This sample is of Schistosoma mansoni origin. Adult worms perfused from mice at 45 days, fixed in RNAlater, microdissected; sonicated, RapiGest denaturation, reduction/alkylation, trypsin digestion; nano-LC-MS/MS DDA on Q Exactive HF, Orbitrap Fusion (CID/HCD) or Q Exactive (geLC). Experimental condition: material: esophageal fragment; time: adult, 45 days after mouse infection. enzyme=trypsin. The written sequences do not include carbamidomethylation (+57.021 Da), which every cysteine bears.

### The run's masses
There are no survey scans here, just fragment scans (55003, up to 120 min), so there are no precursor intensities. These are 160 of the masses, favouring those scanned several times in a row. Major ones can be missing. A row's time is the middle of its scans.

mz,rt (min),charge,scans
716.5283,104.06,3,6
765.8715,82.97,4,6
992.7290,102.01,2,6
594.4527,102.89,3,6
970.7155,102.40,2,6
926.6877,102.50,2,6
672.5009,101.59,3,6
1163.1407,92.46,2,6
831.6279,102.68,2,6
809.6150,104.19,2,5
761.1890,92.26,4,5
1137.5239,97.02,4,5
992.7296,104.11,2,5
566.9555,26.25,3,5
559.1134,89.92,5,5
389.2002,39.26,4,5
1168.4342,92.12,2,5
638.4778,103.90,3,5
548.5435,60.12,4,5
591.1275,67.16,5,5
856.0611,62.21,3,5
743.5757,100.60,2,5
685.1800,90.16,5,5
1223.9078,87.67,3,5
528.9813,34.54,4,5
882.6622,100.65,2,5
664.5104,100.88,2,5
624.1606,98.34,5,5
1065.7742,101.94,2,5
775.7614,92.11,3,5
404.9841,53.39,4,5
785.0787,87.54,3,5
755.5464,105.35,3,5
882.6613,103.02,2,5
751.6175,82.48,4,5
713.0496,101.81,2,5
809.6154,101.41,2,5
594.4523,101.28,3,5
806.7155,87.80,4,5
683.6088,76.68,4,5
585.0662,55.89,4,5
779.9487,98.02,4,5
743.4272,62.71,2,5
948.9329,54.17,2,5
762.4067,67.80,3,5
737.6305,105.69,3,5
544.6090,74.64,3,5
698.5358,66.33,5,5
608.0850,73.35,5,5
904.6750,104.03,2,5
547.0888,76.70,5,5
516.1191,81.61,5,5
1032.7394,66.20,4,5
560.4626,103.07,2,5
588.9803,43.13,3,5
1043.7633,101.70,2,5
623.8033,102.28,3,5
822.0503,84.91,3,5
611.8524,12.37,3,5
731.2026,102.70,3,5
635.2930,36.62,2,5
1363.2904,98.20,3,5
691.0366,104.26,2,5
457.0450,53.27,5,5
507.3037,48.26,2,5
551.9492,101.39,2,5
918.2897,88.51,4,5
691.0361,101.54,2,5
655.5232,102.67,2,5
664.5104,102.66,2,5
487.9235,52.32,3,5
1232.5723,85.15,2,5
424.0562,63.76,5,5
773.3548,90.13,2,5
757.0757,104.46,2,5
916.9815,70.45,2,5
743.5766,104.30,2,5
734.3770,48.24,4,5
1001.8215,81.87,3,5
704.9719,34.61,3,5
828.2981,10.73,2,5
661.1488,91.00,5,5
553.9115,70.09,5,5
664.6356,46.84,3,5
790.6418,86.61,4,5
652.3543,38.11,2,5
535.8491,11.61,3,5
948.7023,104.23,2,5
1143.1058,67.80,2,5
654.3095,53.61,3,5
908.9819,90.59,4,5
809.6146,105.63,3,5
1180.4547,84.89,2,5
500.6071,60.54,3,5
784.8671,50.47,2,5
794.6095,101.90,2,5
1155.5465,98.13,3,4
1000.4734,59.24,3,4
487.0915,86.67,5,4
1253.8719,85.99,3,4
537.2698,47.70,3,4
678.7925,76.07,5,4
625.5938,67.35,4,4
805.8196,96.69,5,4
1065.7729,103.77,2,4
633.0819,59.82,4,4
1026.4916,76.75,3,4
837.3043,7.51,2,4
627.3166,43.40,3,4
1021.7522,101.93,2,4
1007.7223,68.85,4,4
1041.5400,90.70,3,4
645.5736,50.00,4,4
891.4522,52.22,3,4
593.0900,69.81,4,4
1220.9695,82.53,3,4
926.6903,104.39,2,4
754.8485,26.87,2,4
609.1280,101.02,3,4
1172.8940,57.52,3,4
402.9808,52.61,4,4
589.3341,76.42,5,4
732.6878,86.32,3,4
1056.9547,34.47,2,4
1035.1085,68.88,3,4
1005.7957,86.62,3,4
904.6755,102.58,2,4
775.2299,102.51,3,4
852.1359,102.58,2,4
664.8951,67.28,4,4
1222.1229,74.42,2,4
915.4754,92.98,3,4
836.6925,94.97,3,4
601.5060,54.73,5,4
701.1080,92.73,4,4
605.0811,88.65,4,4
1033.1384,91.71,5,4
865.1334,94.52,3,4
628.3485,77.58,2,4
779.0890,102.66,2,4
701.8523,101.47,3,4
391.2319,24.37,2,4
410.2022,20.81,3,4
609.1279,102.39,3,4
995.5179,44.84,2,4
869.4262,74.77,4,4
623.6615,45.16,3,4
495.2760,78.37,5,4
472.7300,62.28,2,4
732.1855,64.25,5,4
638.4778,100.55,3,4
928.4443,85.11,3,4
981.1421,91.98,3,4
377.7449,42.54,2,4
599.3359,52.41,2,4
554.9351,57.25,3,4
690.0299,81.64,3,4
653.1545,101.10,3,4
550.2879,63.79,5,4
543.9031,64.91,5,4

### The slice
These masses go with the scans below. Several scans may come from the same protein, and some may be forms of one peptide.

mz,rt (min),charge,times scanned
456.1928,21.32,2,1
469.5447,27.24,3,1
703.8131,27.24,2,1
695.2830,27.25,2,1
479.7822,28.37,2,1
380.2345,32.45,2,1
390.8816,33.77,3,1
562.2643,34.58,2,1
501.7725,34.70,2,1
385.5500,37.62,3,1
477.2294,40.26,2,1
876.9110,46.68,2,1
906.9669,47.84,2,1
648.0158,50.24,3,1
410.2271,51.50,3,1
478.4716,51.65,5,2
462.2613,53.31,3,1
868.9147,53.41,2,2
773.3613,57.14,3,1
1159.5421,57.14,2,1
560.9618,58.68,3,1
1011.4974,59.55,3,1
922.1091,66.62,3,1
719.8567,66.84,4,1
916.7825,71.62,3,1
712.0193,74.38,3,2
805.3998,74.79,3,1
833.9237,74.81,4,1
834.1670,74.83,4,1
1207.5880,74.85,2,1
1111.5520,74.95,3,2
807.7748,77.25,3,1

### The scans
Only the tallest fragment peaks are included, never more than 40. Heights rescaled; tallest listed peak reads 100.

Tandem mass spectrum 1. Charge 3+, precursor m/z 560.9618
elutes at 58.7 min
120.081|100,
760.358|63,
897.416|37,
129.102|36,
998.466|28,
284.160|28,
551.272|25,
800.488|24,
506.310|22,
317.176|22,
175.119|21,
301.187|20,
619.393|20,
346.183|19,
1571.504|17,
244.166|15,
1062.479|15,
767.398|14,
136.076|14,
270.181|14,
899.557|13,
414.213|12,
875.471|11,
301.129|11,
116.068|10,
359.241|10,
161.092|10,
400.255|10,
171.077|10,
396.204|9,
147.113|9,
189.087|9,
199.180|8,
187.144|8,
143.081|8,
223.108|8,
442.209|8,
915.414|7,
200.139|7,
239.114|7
Sequence: FGISREEQDLFALR, probability 90%
Ions assigned: y1 175.119, y3 359.241, y4 506.310, y5 619.393, y13++ 767.398, b9 1062.479, F immonium 120.081
Probable co-eluting peptide: HYIHVLNLNTHVTSLVVGPK (4+, m/z 561.07): y1 147.113, y2 244.166, b2 301.129, y3 301.187, y4 400.255, b3 414.213, b4 551.272, y8 800.488, y9 899.557

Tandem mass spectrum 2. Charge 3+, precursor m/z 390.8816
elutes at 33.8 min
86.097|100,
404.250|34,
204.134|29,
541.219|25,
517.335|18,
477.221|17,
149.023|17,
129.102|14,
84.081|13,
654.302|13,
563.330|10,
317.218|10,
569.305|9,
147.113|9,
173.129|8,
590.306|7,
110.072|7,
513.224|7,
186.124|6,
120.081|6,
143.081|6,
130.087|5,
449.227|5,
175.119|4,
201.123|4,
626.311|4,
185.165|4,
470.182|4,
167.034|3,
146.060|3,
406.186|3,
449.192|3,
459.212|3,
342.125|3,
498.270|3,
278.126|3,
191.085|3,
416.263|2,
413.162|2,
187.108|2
Sequence: M[Oxidation]GHAGAIISLGK, probability 99%
Ions assigned: y1 147.113, y2 204.134, y3 317.218, y4 404.250, y5 517.335, b3 342.125, b4 413.162, b5 470.182, b6 541.219, b7 654.302, y1-H2O 129.102, y1-NH3 130.087, y2-H2O 186.124, y2-NH3 187.108, b3-CH4SO 278.126, b5-CH4SO 406.186, b6-CH4SO 477.221, b7-CH4SO 590.306, a6 513.224, a7 626.311, internal IS-CO 173.129, internal IS 201.123, K-NH3 immonium 84.081, L/I immonium 86.097, H immonium 110.072

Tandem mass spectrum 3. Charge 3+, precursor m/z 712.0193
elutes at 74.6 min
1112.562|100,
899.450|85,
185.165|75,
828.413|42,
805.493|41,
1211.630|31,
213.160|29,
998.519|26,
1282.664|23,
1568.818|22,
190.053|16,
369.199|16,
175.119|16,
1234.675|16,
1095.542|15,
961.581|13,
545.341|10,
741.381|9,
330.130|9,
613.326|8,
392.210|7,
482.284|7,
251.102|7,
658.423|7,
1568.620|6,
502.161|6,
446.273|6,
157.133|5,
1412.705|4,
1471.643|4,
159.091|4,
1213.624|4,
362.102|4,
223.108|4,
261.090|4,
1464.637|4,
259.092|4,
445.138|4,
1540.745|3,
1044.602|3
Sequence: IVYSMEEAVNVASQMLGHR, probability 99%
Ions assigned: y1 175.119, y3 369.199, y4 482.284, y5 613.326, y6 741.381, y7 828.413, y8 899.450, y9 998.519, y10 1112.562, y11 1211.630, y12 1282.664, y14 1540.745, b2 213.160, y10-NH3 1095.542, a2 185.165, internal YS-CO 223.108, internal YS 251.102, internal EE 259.092, internal ME 261.090, internal EEA 330.130

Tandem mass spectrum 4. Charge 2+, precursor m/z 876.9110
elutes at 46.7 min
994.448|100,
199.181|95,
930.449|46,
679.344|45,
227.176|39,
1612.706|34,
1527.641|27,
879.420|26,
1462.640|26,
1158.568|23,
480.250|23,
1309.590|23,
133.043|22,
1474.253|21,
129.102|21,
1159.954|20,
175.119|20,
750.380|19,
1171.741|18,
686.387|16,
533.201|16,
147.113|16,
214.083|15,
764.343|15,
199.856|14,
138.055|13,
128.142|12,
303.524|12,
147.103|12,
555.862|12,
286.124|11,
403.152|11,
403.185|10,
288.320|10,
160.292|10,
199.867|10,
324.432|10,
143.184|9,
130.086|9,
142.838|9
Sequence: ILGCSDLDEAAQM[Oxidation]SVK, probability 99%
Ions assigned: y1 147.113, y4 480.250, y6 679.344, y7 750.380, y8 879.420, y9 994.448, y12 1309.590, b2 227.176, y1-H2O 129.102, y1-NH3 130.086, y7-CH4SO 686.387, y9-CH4SO 930.449, y11-CH4SO 1158.568, y14-CH4SO 1462.640, a2 199.181, C(cam) immonium 133.043

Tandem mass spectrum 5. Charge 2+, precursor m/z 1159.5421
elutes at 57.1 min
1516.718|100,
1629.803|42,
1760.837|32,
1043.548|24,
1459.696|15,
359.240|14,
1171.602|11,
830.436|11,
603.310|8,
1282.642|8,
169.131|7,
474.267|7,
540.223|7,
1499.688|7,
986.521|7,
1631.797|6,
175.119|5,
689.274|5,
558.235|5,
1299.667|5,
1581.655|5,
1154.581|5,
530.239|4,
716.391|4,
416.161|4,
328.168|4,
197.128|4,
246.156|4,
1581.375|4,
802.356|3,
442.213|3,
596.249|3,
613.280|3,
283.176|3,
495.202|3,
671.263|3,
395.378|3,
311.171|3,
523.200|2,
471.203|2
Sequence: SCGGPVMIGCQQGGVNIEDIAR, probability 99%
Ions assigned: y1 175.119, y2 246.156, y3 359.240, y4 474.267, y5 603.310, y6 716.391, y7 830.436, y9 986.521, y10 1043.548, y11 1171.602, y12 1299.667, y13 1459.696, y14 1516.718, y15 1629.803, y16 1760.837, b6 558.235, b7 689.274, b8 802.356, y11-NH3 1154.581, y12-NH3 1282.642, y14-NH3 1499.688, b6-H2O 540.223, b7-H2O 671.263, a6 530.239, internal PV 197.128, internal GGPV 311.171, internal PVM 328.168

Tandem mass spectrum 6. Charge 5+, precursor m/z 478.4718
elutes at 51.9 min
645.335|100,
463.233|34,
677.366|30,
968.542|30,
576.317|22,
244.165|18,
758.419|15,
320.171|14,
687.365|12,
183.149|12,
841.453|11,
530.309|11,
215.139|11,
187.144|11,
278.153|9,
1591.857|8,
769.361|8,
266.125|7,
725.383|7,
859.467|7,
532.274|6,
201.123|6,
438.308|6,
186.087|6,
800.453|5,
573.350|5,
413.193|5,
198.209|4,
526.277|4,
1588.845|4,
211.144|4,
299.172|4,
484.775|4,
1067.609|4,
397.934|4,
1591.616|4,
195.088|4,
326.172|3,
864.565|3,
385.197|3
Sequence: AGHFINEITPIKVPAIGKEEPK, probability 90%
Ions assigned: y2 244.165, y6 687.365, y7 800.453, y9 968.542, y9++ 484.775, y10 1067.609, b3 266.125, b4 413.193, b5 526.277, b7 769.361, a4 385.197, internal PIKV 438.308

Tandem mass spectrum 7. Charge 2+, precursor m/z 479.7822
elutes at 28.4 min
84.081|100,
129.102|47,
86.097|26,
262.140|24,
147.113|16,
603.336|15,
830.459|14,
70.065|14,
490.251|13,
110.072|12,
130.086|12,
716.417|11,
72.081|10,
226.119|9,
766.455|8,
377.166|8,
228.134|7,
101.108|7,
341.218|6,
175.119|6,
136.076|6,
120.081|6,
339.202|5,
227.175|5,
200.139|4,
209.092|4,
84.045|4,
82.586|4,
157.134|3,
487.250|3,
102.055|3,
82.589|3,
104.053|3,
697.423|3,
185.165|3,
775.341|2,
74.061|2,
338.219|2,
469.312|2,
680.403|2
Sequence: KNILLDDK, probability 99%
Ions assigned: y1 147.113, y2 262.140, y3 377.166, y4 490.251, y5 603.336, y6 716.417, y7 830.459, b4 469.312, b6 697.423, y1-H2O 129.102, y1-NH3 130.086, b2-NH3 226.119, b3-H2O 338.219, b3-NH3 339.202, b6-NH3 680.403, a1 101.108, internal NIL 341.218, K-NH3 immonium 84.081, L/I immonium 86.097

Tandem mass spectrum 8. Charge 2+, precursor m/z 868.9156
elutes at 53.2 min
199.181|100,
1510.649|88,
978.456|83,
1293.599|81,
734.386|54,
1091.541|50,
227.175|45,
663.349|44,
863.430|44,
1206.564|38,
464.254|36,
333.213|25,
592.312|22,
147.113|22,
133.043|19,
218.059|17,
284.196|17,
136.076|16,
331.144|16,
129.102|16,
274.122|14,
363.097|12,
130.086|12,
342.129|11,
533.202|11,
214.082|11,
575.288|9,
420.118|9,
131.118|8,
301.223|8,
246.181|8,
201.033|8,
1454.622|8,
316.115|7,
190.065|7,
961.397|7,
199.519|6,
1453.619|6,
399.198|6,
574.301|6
Against scan 4, this peptide measures about 15.99 Da lighter. Shared peaks include scan 4's b2 and y1. Moved by the same mass: scan 4's y4 to 464.254, y6 to 663.349, y7 to 734.386, y8 to 863.430, y9 to 978.456.
Sequence: ILGCSDLDEAAQMSVK, probability 99%
Ions assigned: y1 147.113, y2 246.181, y3 333.213, y4 464.254, y5 592.312, y6 663.349, y7 734.386, y8 863.430, y9 978.456, y10 1091.541, y11 1206.564, y12 1293.599, y13 1453.619, y14 1510.649, b2 227.175, b3 284.196, y1-H2O 129.102, y1-NH3 130.086, y5-H2O 574.301, y5-NH3 575.288, a2 199.181, internal GC-CO 190.065, internal GC 218.059, internal DEA 316.115, internal LGC 331.144, internal CSD 363.097, internal GCSD 420.118, C(cam) immonium 133.043, y13 iso1 1454.622

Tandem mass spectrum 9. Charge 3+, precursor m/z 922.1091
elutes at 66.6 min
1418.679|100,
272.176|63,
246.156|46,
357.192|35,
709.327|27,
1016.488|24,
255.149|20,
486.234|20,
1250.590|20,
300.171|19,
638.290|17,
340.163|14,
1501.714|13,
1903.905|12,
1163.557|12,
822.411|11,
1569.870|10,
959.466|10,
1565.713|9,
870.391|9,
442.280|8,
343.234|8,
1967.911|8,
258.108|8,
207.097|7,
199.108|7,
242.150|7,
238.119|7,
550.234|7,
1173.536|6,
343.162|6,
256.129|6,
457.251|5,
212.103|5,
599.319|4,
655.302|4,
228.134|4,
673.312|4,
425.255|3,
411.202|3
Sequence: WIGIEPTPGTFM[Oxidation]PASFGHLAGGYDAR, probability 99%
Ions assigned: y2 246.156, y6 638.290, y7 709.327, y8 822.411, y9 959.466, y10 1016.488, y11 1163.557, y12 1250.590, y14 1418.679, y15 1565.713, y19 1967.911, b2 300.171, b3 357.192, b5 599.319, y15-CH4SO 1501.714, y19-CH4SO 1903.905, a2 272.176, internal PT 199.108, internal TPG-H2O 238.119, internal LAG 242.150, internal TPG 256.129, internal PGTFM[Oxidation] 550.234

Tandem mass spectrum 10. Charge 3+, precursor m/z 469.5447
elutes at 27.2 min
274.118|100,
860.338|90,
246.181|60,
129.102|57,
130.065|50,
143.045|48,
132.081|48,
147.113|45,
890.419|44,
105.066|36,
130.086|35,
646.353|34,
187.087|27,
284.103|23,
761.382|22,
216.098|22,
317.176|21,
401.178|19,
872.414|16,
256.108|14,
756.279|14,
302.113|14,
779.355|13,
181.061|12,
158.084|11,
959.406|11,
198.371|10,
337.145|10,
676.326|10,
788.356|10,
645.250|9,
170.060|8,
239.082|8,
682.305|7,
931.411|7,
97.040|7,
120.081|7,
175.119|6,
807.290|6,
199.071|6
Sequence: DWSQEDERDVK, probability 99%
Ions assigned: y1 147.113, y2 246.181, y5 646.353, y6 761.382, y7 890.419, b2 302.113, y1-H2O 129.102, y1-NH3 130.086, y7-H2O 872.414, b2-H2O 284.103, a2 274.118, internal DER 401.178

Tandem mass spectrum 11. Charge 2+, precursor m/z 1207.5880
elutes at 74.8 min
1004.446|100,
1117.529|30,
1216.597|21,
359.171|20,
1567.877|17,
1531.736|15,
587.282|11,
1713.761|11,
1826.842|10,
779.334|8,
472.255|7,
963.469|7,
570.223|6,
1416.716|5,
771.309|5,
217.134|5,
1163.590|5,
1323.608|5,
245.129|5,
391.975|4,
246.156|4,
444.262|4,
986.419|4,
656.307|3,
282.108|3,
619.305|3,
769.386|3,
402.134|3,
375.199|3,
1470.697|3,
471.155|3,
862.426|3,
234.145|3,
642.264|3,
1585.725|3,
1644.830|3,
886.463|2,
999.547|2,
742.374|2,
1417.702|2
Sequence: FTYPFNIDSIVLPQCNAAESK, probability 99%
Ions assigned: y2 234.145, y6 619.305, y7 779.334, y9 1004.446, y10 1117.529, y11 1216.597, y13 1416.716, y14 1531.736, y15 1644.830, b5 656.307, internal PF-CO 217.134, internal PF 245.129, internal PFN 359.171, internal FNI 375.199, internal PFNI 472.255, internal PFNID 587.282, internal PQCNAA 642.264

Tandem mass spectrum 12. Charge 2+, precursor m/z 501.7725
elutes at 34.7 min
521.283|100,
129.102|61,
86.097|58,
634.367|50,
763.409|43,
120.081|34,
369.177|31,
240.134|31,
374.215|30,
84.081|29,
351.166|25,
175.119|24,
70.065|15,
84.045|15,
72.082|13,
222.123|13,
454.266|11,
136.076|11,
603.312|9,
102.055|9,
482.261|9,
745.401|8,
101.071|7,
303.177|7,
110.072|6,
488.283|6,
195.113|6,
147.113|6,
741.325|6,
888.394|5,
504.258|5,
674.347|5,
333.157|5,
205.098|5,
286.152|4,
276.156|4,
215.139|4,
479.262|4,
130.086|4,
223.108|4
Sequence: [Gln->pyro-Glu]-QKEIFAQR, probability 99%
Ions assigned: y1 175.119, y2 303.177, y3 374.215, y4 521.283, y5 634.367, y6 763.409, b2 240.134, b3 369.177, b4 482.261, y2-NH3 286.152, y4-NH3 504.258, y6-H2O 745.401, b2-H2O 222.123, b2-NH3 223.108, b3-H2O 351.166, a1 84.045, a4 454.266, K-NH3 immonium 84.081, L/I immonium 86.097, Q immonium 101.071, E immonium 102.055, F immonium 120.081

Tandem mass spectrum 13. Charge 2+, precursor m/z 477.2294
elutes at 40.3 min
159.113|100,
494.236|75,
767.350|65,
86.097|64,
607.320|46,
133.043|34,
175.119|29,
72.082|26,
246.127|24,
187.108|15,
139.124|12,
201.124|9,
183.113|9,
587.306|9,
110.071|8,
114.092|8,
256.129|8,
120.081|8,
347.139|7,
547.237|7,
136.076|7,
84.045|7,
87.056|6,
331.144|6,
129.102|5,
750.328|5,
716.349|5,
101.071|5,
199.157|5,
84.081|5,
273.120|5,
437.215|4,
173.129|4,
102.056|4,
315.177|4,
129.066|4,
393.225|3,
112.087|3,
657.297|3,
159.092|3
Sequence: SVCLGFDR, probability 99%
Ions assigned: y1 175.119, y3 437.215, y4 494.236, y5 607.320, y6 767.350, b2 187.108, b3 347.139, y2-NH3 273.120, y6-NH3 750.328, a2 159.113, internal CLG 331.144, V immonium 72.082, L/I immonium 86.097, R-NH3 immonium 112.087, F immonium 120.081, C(cam) immonium 133.043

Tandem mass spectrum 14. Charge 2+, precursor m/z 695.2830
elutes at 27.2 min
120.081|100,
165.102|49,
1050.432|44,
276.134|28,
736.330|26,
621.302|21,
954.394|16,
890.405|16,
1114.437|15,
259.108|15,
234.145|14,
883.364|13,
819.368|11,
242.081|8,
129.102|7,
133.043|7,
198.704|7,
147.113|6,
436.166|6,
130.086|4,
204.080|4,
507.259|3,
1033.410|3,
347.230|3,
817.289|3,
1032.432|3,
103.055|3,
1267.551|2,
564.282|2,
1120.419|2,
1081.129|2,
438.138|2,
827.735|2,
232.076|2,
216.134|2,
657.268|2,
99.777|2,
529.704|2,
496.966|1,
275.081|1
Sequence: FQCAM[Oxidation]DGGCLSK, probability 99%
Ions assigned: y1 147.113, y2 234.145, y3 347.230, y4 507.259, y5 564.282, y6 621.302, y7 736.330, y8 883.364, y9 954.394, y10 1114.437, b2 276.134, b3 436.166, y1-H2O 129.102, y1-NH3 130.086, y2-H2O 216.134, y8-CH4SO 819.368, y9-CH4SO 890.405, y10-CH4SO 1050.432, b2-NH3 259.108, internal CA-CO 204.080, internal CA 232.076, internal GGC 275.081, F immonium 120.081, C(cam) immonium 133.043

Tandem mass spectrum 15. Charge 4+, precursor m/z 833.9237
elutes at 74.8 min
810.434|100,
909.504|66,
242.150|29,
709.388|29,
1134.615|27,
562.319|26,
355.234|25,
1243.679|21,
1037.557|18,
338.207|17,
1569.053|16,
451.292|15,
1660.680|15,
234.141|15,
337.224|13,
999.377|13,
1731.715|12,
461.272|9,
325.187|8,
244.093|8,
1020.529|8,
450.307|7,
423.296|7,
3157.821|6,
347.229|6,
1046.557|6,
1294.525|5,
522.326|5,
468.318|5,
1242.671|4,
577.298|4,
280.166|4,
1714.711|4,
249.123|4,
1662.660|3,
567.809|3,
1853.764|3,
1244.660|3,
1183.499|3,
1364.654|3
Sequence: QILLASFDQAIHTTNWEDDPQVTFTNLSK, probability 90%
Ions assigned: y3 347.229, y4 461.272, y5 562.319, y6 709.388, y7 810.434, y8 909.504, y9 1037.557, y10 1134.615, y10++ 567.809, b2 242.150, b3 355.234, b4 468.318, y9-NH3 1020.529, b3-H2O 337.224, b3-NH3 338.207, b4-H2O 450.307, b4-NH3 451.292, b5-NH3 522.326, internal DQ 244.093, internal TF 249.123, internal PQV 325.187

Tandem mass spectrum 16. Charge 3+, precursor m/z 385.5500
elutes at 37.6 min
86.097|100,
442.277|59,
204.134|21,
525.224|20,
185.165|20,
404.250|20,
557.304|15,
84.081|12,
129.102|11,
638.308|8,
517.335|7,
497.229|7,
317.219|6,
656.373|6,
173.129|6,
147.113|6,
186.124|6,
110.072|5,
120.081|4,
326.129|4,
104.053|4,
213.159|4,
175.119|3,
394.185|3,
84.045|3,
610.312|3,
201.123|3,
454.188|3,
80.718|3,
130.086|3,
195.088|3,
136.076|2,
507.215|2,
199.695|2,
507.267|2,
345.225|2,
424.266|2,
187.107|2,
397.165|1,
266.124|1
Relative to scan 2, this peptide measures about 15.99 Da lighter. Recurring here: scan 2's y1, y2, y3, y4 and y5. Shifted by that mass: that scan's b3 to 326.129, b4 to 397.165, b5 to 454.188, b6 to 525.224, b7 to 638.308.
Sequence: MGHAGAIISLGK, probability 99%
Ions assigned: y1 147.113, y2 204.134, y3 317.219, y4 404.250, y5 517.335, b3 326.129, b4 397.165, b5 454.188, b6 525.224, b7 638.308, y1-H2O 129.102, y1-NH3 130.086, y2-H2O 186.124, y2-NH3 187.107, b6-H2O 507.215, a6 497.229, a7 610.312, internal IS-CO 173.129, internal GH 195.088, internal IS 201.123, internal GHA 266.124, K-NH3 immonium 84.081, L/I immonium 86.097, M immonium 104.053, H immonium 110.072
Probable co-eluting peptide: IVDPLGR (2+, m/z 385.23): y1 175.119, b2 213.159, y3 345.225, y4 442.277, y5 557.304, y6 656.373

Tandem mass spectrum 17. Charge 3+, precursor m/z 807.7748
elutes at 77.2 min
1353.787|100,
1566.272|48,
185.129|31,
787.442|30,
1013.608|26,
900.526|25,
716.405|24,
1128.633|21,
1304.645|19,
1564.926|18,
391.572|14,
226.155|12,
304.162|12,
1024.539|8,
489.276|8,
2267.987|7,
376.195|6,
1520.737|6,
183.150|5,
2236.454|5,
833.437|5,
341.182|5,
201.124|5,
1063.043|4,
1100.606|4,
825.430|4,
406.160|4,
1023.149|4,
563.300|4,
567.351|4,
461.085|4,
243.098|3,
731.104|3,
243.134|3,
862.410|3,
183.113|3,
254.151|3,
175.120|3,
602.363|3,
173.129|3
Sequence: ALLDTNDDPIPKDLLANLINSR, probability 99%
Ions assigned: y1 175.120, y3 376.195, y4 489.276, y5 602.363, y6 716.405, y7 787.442, y8 900.526, y9 1013.608, y10 1128.633, y12 1353.787, b2 185.129, internal PK 226.155, internal PKD 341.182, internal PKDLL 567.351

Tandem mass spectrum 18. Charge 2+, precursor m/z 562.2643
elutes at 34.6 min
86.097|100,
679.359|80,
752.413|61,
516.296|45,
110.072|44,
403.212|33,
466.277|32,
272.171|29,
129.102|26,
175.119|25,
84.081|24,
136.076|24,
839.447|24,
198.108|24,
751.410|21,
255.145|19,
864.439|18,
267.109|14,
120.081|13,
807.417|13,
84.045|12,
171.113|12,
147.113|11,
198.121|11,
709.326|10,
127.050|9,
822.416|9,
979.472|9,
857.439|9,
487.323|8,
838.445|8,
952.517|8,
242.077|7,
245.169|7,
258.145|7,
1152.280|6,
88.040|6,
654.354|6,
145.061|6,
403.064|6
Sequence: GSDGQYIMPR, probability 99%
Ions assigned: y1 175.119, y2 272.171, y3 403.212, y4 516.296, y5 679.359, y6 807.417, y7 864.439, y8 979.472, b2 145.061, y2-NH3 255.145, b2-H2O 127.050, b3-H2O 242.077, Q-NH3 immonium 84.045, L/I immonium 86.097, D immonium 88.040, Y immonium 136.076
Probable co-eluting peptide: LGLSPSTPPPR (2+, m/z 561.32): b2 171.113, y4 466.277, y6 654.354, y7 751.410, y8 838.445

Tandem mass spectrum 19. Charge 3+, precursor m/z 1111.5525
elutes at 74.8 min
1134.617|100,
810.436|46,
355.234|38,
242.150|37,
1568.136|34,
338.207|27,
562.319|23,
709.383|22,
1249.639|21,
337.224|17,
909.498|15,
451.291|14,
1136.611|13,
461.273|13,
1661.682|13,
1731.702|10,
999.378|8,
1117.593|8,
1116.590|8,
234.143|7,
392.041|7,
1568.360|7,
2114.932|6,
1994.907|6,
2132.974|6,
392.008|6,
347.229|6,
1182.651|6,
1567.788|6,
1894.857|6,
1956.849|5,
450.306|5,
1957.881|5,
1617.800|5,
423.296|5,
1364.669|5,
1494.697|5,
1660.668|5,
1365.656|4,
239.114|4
The same neutral mass as scan 15, at another charge and at about the same time. The peaks in common include that scan's b3, y3, y4, y5, y6, y7, y8 and y10.
Sequence: QILLASFDQAIHTTNWEDDPQVTFTNLSK, probability 99%
Ions assigned: y2 234.143, y3 347.229, y4 461.273, y5 562.319, y6 709.383, y7 810.436, y8 909.498, y10 1134.617, y11 1249.639, y12 1364.669, y16 1894.857, y18 2132.974, b2 242.150, b3 355.234, y10-H2O 1116.590, y10-NH3 1117.593, b3-H2O 337.224, b3-NH3 338.207, b4-H2O 450.306, b4-NH3 451.291, b11-H2O 1182.651, internal HT 239.114

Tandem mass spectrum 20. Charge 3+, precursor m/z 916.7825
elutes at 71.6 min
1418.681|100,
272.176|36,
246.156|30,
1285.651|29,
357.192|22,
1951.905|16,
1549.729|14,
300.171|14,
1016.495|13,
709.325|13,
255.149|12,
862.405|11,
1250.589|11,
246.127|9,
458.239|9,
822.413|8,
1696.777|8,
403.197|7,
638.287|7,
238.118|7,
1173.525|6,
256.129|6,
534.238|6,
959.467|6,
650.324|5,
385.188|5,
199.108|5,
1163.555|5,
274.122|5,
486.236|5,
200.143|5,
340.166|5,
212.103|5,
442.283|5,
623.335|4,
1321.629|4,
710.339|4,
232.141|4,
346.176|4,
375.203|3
Relative to scan 9, this peptide measures about 15.98 Da lighter. Recurring here: that scan's y6, y7, y8, y9, y10, y11, y12 and y14. Shifted by that mass: scan 9's y15 to 1549.729, y19 to 1951.905.
Sequence: WIGIEPTPGTFMPASFGHLAGGYDAR, probability 99%
Ions assigned: y2 246.156, y6 638.287, y7 709.325, y8 822.413, y9 959.467, y10 1016.495, y11 1163.555, y12 1250.589, y13 1321.629, y14 1418.681, y15 1549.729, y16 1696.777, y19 1951.905, b2 300.171, b3 357.192, y8-NH3++ 403.197, a2 272.176, internal PT 199.108, internal TPG-H2O 238.118, internal TPG 256.129, internal PGTFM 534.238

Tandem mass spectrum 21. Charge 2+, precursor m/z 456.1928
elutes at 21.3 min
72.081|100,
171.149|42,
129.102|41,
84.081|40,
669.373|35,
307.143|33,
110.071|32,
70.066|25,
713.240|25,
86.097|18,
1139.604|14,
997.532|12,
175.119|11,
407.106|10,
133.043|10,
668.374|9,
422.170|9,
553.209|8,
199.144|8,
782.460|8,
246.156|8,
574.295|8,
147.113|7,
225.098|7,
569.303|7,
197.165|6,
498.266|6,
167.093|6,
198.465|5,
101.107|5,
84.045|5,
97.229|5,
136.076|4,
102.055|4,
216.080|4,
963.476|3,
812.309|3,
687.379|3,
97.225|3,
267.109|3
Sequence: VVCMDCK, probability 99%
Ions assigned: y1 147.113, y2 307.143, y3 422.170, y4 553.209, y5 713.240, y6 812.309, b2 199.144, y1-H2O 129.102, a2 171.149, internal CMD 407.106, V immonium 72.081, K-NH3 immonium 84.081, K immonium 101.107, C(cam) immonium 133.043

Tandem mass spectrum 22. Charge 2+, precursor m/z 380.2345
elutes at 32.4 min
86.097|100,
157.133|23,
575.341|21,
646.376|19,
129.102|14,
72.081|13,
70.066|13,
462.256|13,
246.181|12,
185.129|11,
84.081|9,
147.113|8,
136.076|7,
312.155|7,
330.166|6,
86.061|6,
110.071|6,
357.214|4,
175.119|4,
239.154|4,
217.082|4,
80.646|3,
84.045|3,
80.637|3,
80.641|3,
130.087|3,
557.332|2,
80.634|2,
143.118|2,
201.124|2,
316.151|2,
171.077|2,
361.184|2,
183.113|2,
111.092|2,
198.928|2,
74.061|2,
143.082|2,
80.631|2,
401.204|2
Sequence: LALSEVK, probability 99%
Ions assigned: y1 147.113, y2 246.181, y4 462.256, y5 575.341, y6 646.376, b2 185.129, y1-H2O 129.102, y1-NH3 130.087, y3-H2O 357.214, y5-H2O 557.332, a2 157.133, internal LS-H2O 183.113, internal LS 201.124, internal SE 217.082, internal LSE-H2O 312.155, internal SEV 316.151, internal LSE 330.166, internal ALSE 401.204, V immonium 72.081, E-H2O immonium 84.045, K-NH3 immonium 84.081, L/I immonium 86.097

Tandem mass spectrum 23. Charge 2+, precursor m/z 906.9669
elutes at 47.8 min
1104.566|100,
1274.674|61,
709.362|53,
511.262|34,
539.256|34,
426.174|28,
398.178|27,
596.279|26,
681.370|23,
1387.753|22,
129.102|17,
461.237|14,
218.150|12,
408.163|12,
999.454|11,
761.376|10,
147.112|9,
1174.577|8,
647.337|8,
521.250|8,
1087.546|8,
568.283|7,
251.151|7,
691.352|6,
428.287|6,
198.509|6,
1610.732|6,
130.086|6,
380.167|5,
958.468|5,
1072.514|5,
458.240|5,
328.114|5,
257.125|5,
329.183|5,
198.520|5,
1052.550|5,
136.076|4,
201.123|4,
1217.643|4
Sequence: GGSSHLGLPVFNSVNEAK, probability 99%
Ions assigned: y1 147.112, y2 218.150, y4 461.237, y6 647.337, y7 761.376, y10 1104.566, y11 1217.643, y12 1274.674, y13 1387.753, b5 426.174, b6 539.256, b7 596.279, b8 709.362, b11 1052.550, y1-H2O 129.102, y1-NH3 130.086, y2-NH3 201.123, y3-H2O 329.183, y10-NH3 1087.546, b5-H2O 408.163, b6-H2O 521.250, b8-H2O 691.352, a5 398.178, a6 511.262, a7 568.283, a8 681.370, internal HL 251.151, internal PVFN 458.240

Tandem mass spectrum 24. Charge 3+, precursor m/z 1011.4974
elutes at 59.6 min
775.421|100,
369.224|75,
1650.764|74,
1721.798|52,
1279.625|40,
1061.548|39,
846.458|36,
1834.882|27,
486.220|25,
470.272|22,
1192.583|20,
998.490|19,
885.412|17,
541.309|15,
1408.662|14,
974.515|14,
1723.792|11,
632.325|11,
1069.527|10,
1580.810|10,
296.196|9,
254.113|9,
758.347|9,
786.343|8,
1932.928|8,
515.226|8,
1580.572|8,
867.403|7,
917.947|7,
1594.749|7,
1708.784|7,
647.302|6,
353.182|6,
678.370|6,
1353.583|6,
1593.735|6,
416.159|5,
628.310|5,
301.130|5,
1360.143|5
Sequence: LSLPSSVDGGWVIAGGQESMSQAPHATPPR, probability 99%
Ions assigned: y3 369.224, y4 470.272, y5 541.309, y6 678.370, y7 775.421, y8 846.458, y9 974.515, y10 1061.548, y11 1192.583, y12 1279.625, y13 1408.662, y15 1593.735, y16 1650.764, y17 1721.798, y18 1834.882, y18++ 917.947, y27++ 1360.143, b3-H2O 296.196, internal GGW 301.130, internal DGGW 416.159, internal PSSVD 486.220, y15 iso1 1594.749

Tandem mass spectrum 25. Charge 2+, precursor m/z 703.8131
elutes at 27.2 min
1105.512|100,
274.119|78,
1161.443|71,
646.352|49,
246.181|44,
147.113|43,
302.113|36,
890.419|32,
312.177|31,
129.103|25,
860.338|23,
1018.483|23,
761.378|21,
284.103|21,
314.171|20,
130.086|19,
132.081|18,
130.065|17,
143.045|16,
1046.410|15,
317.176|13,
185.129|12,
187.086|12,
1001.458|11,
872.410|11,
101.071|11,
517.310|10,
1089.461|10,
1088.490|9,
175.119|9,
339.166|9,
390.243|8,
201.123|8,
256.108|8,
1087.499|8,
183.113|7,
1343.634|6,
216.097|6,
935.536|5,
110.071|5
Same neutral mass as scan 10, in a different charge state and at about the same time. Recurring here: scan 10's b2, y1, y2, y5, y6 and y7.
Sequence: DWSQEDERDVK, probability 99%
Ions assigned: y1 147.113, y2 246.181, y4 517.310, y5 646.352, y6 761.378, y7 890.419, y8 1018.483, y9 1105.512, b2 302.113, b8 1046.410, b9 1161.443, y1-H2O 129.103, y1-NH3 130.086, y7-H2O 872.410, y8-NH3 1001.458, y9-H2O 1087.499, y9-NH3 1088.490, b2-H2O 284.103, a2 274.119, internal SQ 216.097, Q immonium 101.071

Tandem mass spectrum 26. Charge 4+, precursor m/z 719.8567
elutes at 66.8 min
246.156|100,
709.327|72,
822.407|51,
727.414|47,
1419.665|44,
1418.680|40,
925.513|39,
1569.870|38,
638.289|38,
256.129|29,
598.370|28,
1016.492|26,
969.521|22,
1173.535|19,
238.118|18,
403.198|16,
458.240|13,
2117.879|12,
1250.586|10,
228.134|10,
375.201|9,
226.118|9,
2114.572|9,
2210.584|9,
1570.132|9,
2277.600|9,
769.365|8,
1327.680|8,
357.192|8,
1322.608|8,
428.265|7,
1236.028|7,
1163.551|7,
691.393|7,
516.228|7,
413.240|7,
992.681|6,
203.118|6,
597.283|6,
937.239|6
Against scan 20, the neutral mass is about 128.07 Da heavier. The peaks in common include scan 20's y2, y6, y7, y8, y10, y11, y12 and y14.
Sequence: KWIGIEPTPGTFMPASFGHLAGGYDAR, probability 90%
Ions assigned: y2 246.156, y6 638.289, y7 709.327, y8 822.407, y10 1016.492, y11 1163.551, y12 1250.586, y14 1418.680, b3 428.265, b5 598.370, b6 727.414, b8 925.513, y8-NH3++ 403.198, internal TPG-H2O 238.118, internal TPG 256.129, internal WIG 357.192, internal IGIE 413.240

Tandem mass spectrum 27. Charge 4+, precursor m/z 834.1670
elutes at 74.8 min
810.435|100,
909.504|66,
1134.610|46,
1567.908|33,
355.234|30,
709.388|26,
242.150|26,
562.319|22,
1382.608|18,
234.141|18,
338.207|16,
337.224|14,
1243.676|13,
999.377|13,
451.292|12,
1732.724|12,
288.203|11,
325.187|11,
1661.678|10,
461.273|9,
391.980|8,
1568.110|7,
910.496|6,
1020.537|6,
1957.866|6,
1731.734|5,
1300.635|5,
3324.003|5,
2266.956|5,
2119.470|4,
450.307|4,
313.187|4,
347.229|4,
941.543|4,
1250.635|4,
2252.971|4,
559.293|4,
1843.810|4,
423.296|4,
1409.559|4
Sequence: QILLASFDQAIHTTNWEDDPQVTFTNLSK at M+1, probability 85%
Ions assigned: y3 347.229, y4 461.273, y5 562.319, y6 709.388, y7 810.435, y8 909.504, y10 1134.610, b2 242.150, b3 355.234, y9-NH3 1020.537, y10-NH3++ 559.293, b3-H2O 337.224, b3-NH3 338.207, b4-H2O 450.307, b4-NH3 451.292, internal QAI 313.187, internal PQV 325.187

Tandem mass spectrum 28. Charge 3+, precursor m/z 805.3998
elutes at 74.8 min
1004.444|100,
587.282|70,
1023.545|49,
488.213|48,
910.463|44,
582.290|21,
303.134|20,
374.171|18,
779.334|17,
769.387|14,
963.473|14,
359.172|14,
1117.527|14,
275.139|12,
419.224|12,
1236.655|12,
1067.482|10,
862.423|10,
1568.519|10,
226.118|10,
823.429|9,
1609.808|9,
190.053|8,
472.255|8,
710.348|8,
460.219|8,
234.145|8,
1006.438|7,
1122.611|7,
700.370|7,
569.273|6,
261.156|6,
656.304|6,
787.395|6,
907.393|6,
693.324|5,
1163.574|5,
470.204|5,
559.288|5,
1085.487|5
The same neutral mass as scan 11, in a different charge state and at about the same time. Recurring here: that scan's b5, y2, y7, y9 and y10.
Sequence: FTYPFNIDSIVLPQCNAAESK, probability 90%
Ions assigned: y2 234.145, y7 779.334, y8 907.393, y9 1004.444, y10 1117.527, b5 656.304, b9 1085.487, b9-H2O 1067.482, internal PFN 359.172, internal PFNI 472.255, internal PFNID 587.282

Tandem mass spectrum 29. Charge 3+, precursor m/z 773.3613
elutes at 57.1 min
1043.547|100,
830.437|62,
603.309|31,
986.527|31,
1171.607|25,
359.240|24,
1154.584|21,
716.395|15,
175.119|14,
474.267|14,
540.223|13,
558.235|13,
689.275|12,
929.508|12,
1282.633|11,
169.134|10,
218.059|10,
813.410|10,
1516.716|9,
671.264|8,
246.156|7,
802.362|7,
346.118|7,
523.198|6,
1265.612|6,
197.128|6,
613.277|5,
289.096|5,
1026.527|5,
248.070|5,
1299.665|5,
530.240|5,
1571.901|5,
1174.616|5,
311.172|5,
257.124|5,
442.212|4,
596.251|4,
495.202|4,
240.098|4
Same neutral mass as scan 5, in a different charge state and at about the same time. The peaks in common include that scan's y5, y6, y7, y9, y10, y11, y12 and y14.
Sequence: SCGGPVMIGCQQGGVNIEDIAR, probability 99%
Ions assigned: y1 175.119, y2 246.156, y3 359.240, y4 474.267, y5 603.309, y6 716.395, y7 830.437, y8 929.508, y9 986.527, y10 1043.547, y11 1171.607, y12 1299.665, y14 1516.716, b2 248.070, b6 558.235, b7 689.275, b8 802.362, y7-NH3 813.410, y10-NH3 1026.527, y11-NH3 1154.584, y12-NH3 1282.633, b6-H2O 540.223, b7-H2O 671.264, a6 530.240, internal PV-CO 169.134, internal PV 197.128, internal CG 218.059, internal QQ 257.124, internal CQ 289.096, internal GGPV 311.172, internal GCQ 346.118

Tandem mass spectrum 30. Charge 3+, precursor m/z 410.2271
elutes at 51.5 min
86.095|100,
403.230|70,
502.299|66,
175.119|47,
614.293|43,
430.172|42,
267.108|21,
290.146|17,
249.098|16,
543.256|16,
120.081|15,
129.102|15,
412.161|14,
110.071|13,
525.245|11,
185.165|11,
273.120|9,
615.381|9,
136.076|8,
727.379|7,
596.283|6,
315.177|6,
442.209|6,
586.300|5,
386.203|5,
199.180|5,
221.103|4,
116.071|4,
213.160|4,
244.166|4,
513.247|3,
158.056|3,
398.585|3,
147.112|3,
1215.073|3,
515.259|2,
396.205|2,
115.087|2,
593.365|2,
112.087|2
Sequence: EHYLAIVLDR, probability 99%
Ions assigned: y1 175.119, y2 290.146, y3 403.230, y4 502.299, y5 615.381, b2 267.108, b3 430.172, b4 543.256, b5 614.293, b6 727.379, y2-NH3 273.120, y3-NH3 386.203, b2-H2O 249.098, b3-H2O 412.161, b4-H2O 525.245, b5-H2O 596.283, a4 515.259, a5 586.300, internal IV-CO 185.165, internal IV 213.160, L/I immonium 86.095, H immonium 110.071, R-NH3 immonium 112.087, Y immonium 136.076

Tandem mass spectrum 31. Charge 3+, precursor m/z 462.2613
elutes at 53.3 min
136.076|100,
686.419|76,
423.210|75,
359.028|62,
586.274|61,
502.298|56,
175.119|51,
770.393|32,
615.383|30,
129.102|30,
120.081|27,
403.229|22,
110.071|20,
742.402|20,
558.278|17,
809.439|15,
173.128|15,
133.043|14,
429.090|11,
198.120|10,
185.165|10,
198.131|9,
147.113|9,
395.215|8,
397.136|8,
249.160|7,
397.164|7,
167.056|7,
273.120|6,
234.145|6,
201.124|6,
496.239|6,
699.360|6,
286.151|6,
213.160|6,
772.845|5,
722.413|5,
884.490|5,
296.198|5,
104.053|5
Against scan 30, this peptide measures about 156.10 Da heavier. The peaks in common include scan 30's y1, y3, y4 and y5. Shifted by that mass: that scan's b2 to 423.210 (b3 here), b3 to 586.274 (b4 here), b4 to 699.360 (b5 here), b5 to 770.393 (b6 here).
Sequence: REHYLAIVLDR, probability 99%
Ions assigned: y1 175.119, y3 403.229, y4 502.298, y5 615.383, y6 686.419, b2 286.151, b3 423.210, b4 586.274, b5 699.360, b6 770.393, y2-NH3 273.120, a3 395.215, a4 558.278, a6 742.402, internal IV-CO 185.165, internal IV 213.160, H immonium 110.071, Y immonium 136.076

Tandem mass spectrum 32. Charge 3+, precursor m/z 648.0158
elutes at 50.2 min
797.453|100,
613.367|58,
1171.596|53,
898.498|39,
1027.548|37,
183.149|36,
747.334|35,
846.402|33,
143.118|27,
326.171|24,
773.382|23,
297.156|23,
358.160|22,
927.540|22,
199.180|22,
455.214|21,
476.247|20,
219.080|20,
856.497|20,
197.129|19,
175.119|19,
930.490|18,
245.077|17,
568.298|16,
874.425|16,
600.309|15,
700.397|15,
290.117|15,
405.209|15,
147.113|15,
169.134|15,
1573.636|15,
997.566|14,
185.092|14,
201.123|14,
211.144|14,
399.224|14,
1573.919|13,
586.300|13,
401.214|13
Sequence: M[Oxidation]AALESAGVVVTPSPAQIGK, probability 99%
Ions assigned: y1 147.113, y6 613.367, y7 700.397, y8 797.453, y9 898.498, y10 997.566, b2 219.080, b3 290.117, b8 747.334, b9 846.402, internal PAQ 297.156

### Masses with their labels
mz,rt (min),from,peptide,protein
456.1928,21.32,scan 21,VVCMDCK,"Succinate--CoA ligase [ADP-forming] subunit beta, mitochondrial (A0A3Q0KS94)"
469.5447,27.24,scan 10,DWSQEDERDVK,"Succinate--CoA ligase [ADP-forming] subunit beta, mitochondrial (A0A3Q0KS94)"
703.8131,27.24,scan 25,DWSQEDERDVK,"Succinate--CoA ligase [ADP-forming] subunit beta, mitochondrial (A0A3Q0KS94)"
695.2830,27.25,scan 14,FQCAM[Oxidation]DGGCLSK,Thimet oligopeptidase (M03 family) (G4LW91)
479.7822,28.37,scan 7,KNILLDDK,"Succinate--CoA ligase [ADP/GDP-forming] subunit alpha, mitochondrial (G4VI16)"
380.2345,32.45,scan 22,LALSEVK,PH domain-containing protein (A0A3Q0KJQ1)
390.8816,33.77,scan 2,M[Oxidation]GHAGAIISLGK,"Succinate--CoA ligase [ADP/GDP-forming] subunit alpha, mitochondrial (G4VI16)"
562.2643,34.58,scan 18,GSDGQYIMPR,PH domain-containing protein (A0A3Q0KJQ1)
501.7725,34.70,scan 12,[Gln->pyro-Glu]-QKEIFAQR,"Succinate--CoA ligase [ADP-forming] subunit beta, mitochondrial (A0A3Q0KS94)"
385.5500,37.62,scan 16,MGHAGAIISLGK,"Succinate--CoA ligase [ADP/GDP-forming] subunit alpha, mitochondrial (G4VI16)"
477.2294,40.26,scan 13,SVCLGFDR,"Acetyl-CoA acetyltransferase, cytosolic (A0A5K4F2Y1)"
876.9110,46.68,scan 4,ILGCSDLDEAAQM[Oxidation]SVK,"Succinate--CoA ligase [ADP-forming] subunit beta, mitochondrial (A0A3Q0KS94)"
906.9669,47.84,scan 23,GGSSHLGLPVFNSVNEAK,"Succinate--CoA ligase [ADP/GDP-forming] subunit alpha, mitochondrial (G4VI16)"
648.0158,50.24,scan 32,M[Oxidation]AALESAGVVVTPSPAQIGK,"Succinate--CoA ligase [ADP/GDP-forming] subunit alpha, mitochondrial (G4VI16)"
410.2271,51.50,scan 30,EHYLAIVLDR,"Succinate--CoA ligase [ADP-forming] subunit beta, mitochondrial (A0A3Q0KS94)"
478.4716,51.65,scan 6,AGHFINEITPIKVPAIGKEEPK,"Acetyl-CoA acetyltransferase, cytosolic (A0A5K4F2Y1)"
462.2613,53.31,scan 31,REHYLAIVLDR,"Succinate--CoA ligase [ADP-forming] subunit beta, mitochondrial (A0A3Q0KS94)"
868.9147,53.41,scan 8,ILGCSDLDEAAQMSVK,"Succinate--CoA ligase [ADP-forming] subunit beta, mitochondrial (A0A3Q0KS94)"
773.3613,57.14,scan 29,SCGGPVMIGCQQGGVNIEDIAR,"Succinate--CoA ligase [ADP-forming] subunit beta, mitochondrial (A0A3Q0KS94)"
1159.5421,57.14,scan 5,SCGGPVMIGCQQGGVNIEDIAR,"Succinate--CoA ligase [ADP-forming] subunit beta, mitochondrial (A0A3Q0KS94)"
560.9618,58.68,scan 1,FGISREEQDLFALR,"Acetyl-CoA acetyltransferase, cytosolic (A0A5K4F2Y1)"
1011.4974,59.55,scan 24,LSLPSSVDGGWVIAGGQESMSQAPHATPPR,"Acetyl-CoA acetyltransferase, cytosolic (A0A5K4F2Y1)"
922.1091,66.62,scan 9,WIGIEPTPGTFM[Oxidation]PASFGHLAGGYDAR,Thimet oligopeptidase (M03 family) (G4LW91)
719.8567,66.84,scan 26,KWIGIEPTPGTFMPASFGHLAGGYDAR,Thimet oligopeptidase (M03 family) (G4LW91)
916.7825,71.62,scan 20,WIGIEPTPGTFMPASFGHLAGGYDAR,Thimet oligopeptidase (M03 family) (G4LW91)
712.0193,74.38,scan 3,IVYSMEEAVNVASQMLGHR,"Succinate--CoA ligase [ADP-forming] subunit beta, mitochondrial (A0A3Q0KS94)"
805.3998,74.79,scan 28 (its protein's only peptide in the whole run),FTYPFNIDSIVLPQCNAAESK,Putative synaptophysin/synaptoporin (G4VJM9) (rests on one peptide)
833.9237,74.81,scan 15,QILLASFDQAIHTTNWEDDPQVTFTNLSK,Thimet oligopeptidase (M03 family) (G4LW91)
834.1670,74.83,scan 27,QILLASFDQAIHTTNWEDDPQVTFTNLSK at M+1,Thimet oligopeptidase (M03 family) (G4LW91)
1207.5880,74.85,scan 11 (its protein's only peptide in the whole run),FTYPFNIDSIVLPQCNAAESK,Putative synaptophysin/synaptoporin (G4VJM9) (rests on one peptide)
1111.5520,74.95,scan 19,QILLASFDQAIHTTNWEDDPQVTFTNLSK,Thimet oligopeptidase (M03 family) (G4LW91)
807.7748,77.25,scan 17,ALLDTNDDPIPKDLLANLINSR,Thimet oligopeptidase (M03 family) (G4LW91)

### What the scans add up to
- Scans 1, 6, 13 and 24: 4 peptides of Acetyl-CoA acetyltransferase, cytosolic (A0A5K4F2Y1). These scans cover residues 107-144, 195-208 and 219-240 of its 441 residues.
- Scans 2, 7, 16, 23 and 32: 4 peptides of Succinate--CoA ligase [ADP/GDP-forming] subunit alpha, mitochondrial (G4VI16). These scans cover residues 49-56, 92-109, 298-309 and 316-335 of its 347 residues.
- Scans 3, 4, 5, 8, 10, 12, 21, 25, 29, 30 and 31: 8 peptides of Succinate--CoA ligase [ADP-forming] subunit beta, mitochondrial (A0A3Q0KS94). These scans cover residues 105-123, 149-181, 250-256, 267-285 and 409-424 of its 445 residues.
- Scans 9, 14, 15, 17, 19, 20, 26 and 27: 5 peptides of Thimet oligopeptidase (M03 family) (G4LW91). These scans cover residues 520-541, 552-607 and 626-637 of its 682 residues.
- Scans 18 and 22: 2 peptides of PH domain-containing protein (A0A3Q0KJQ1). These scans cover residues 103-109 and 165-174 of its 238 residues.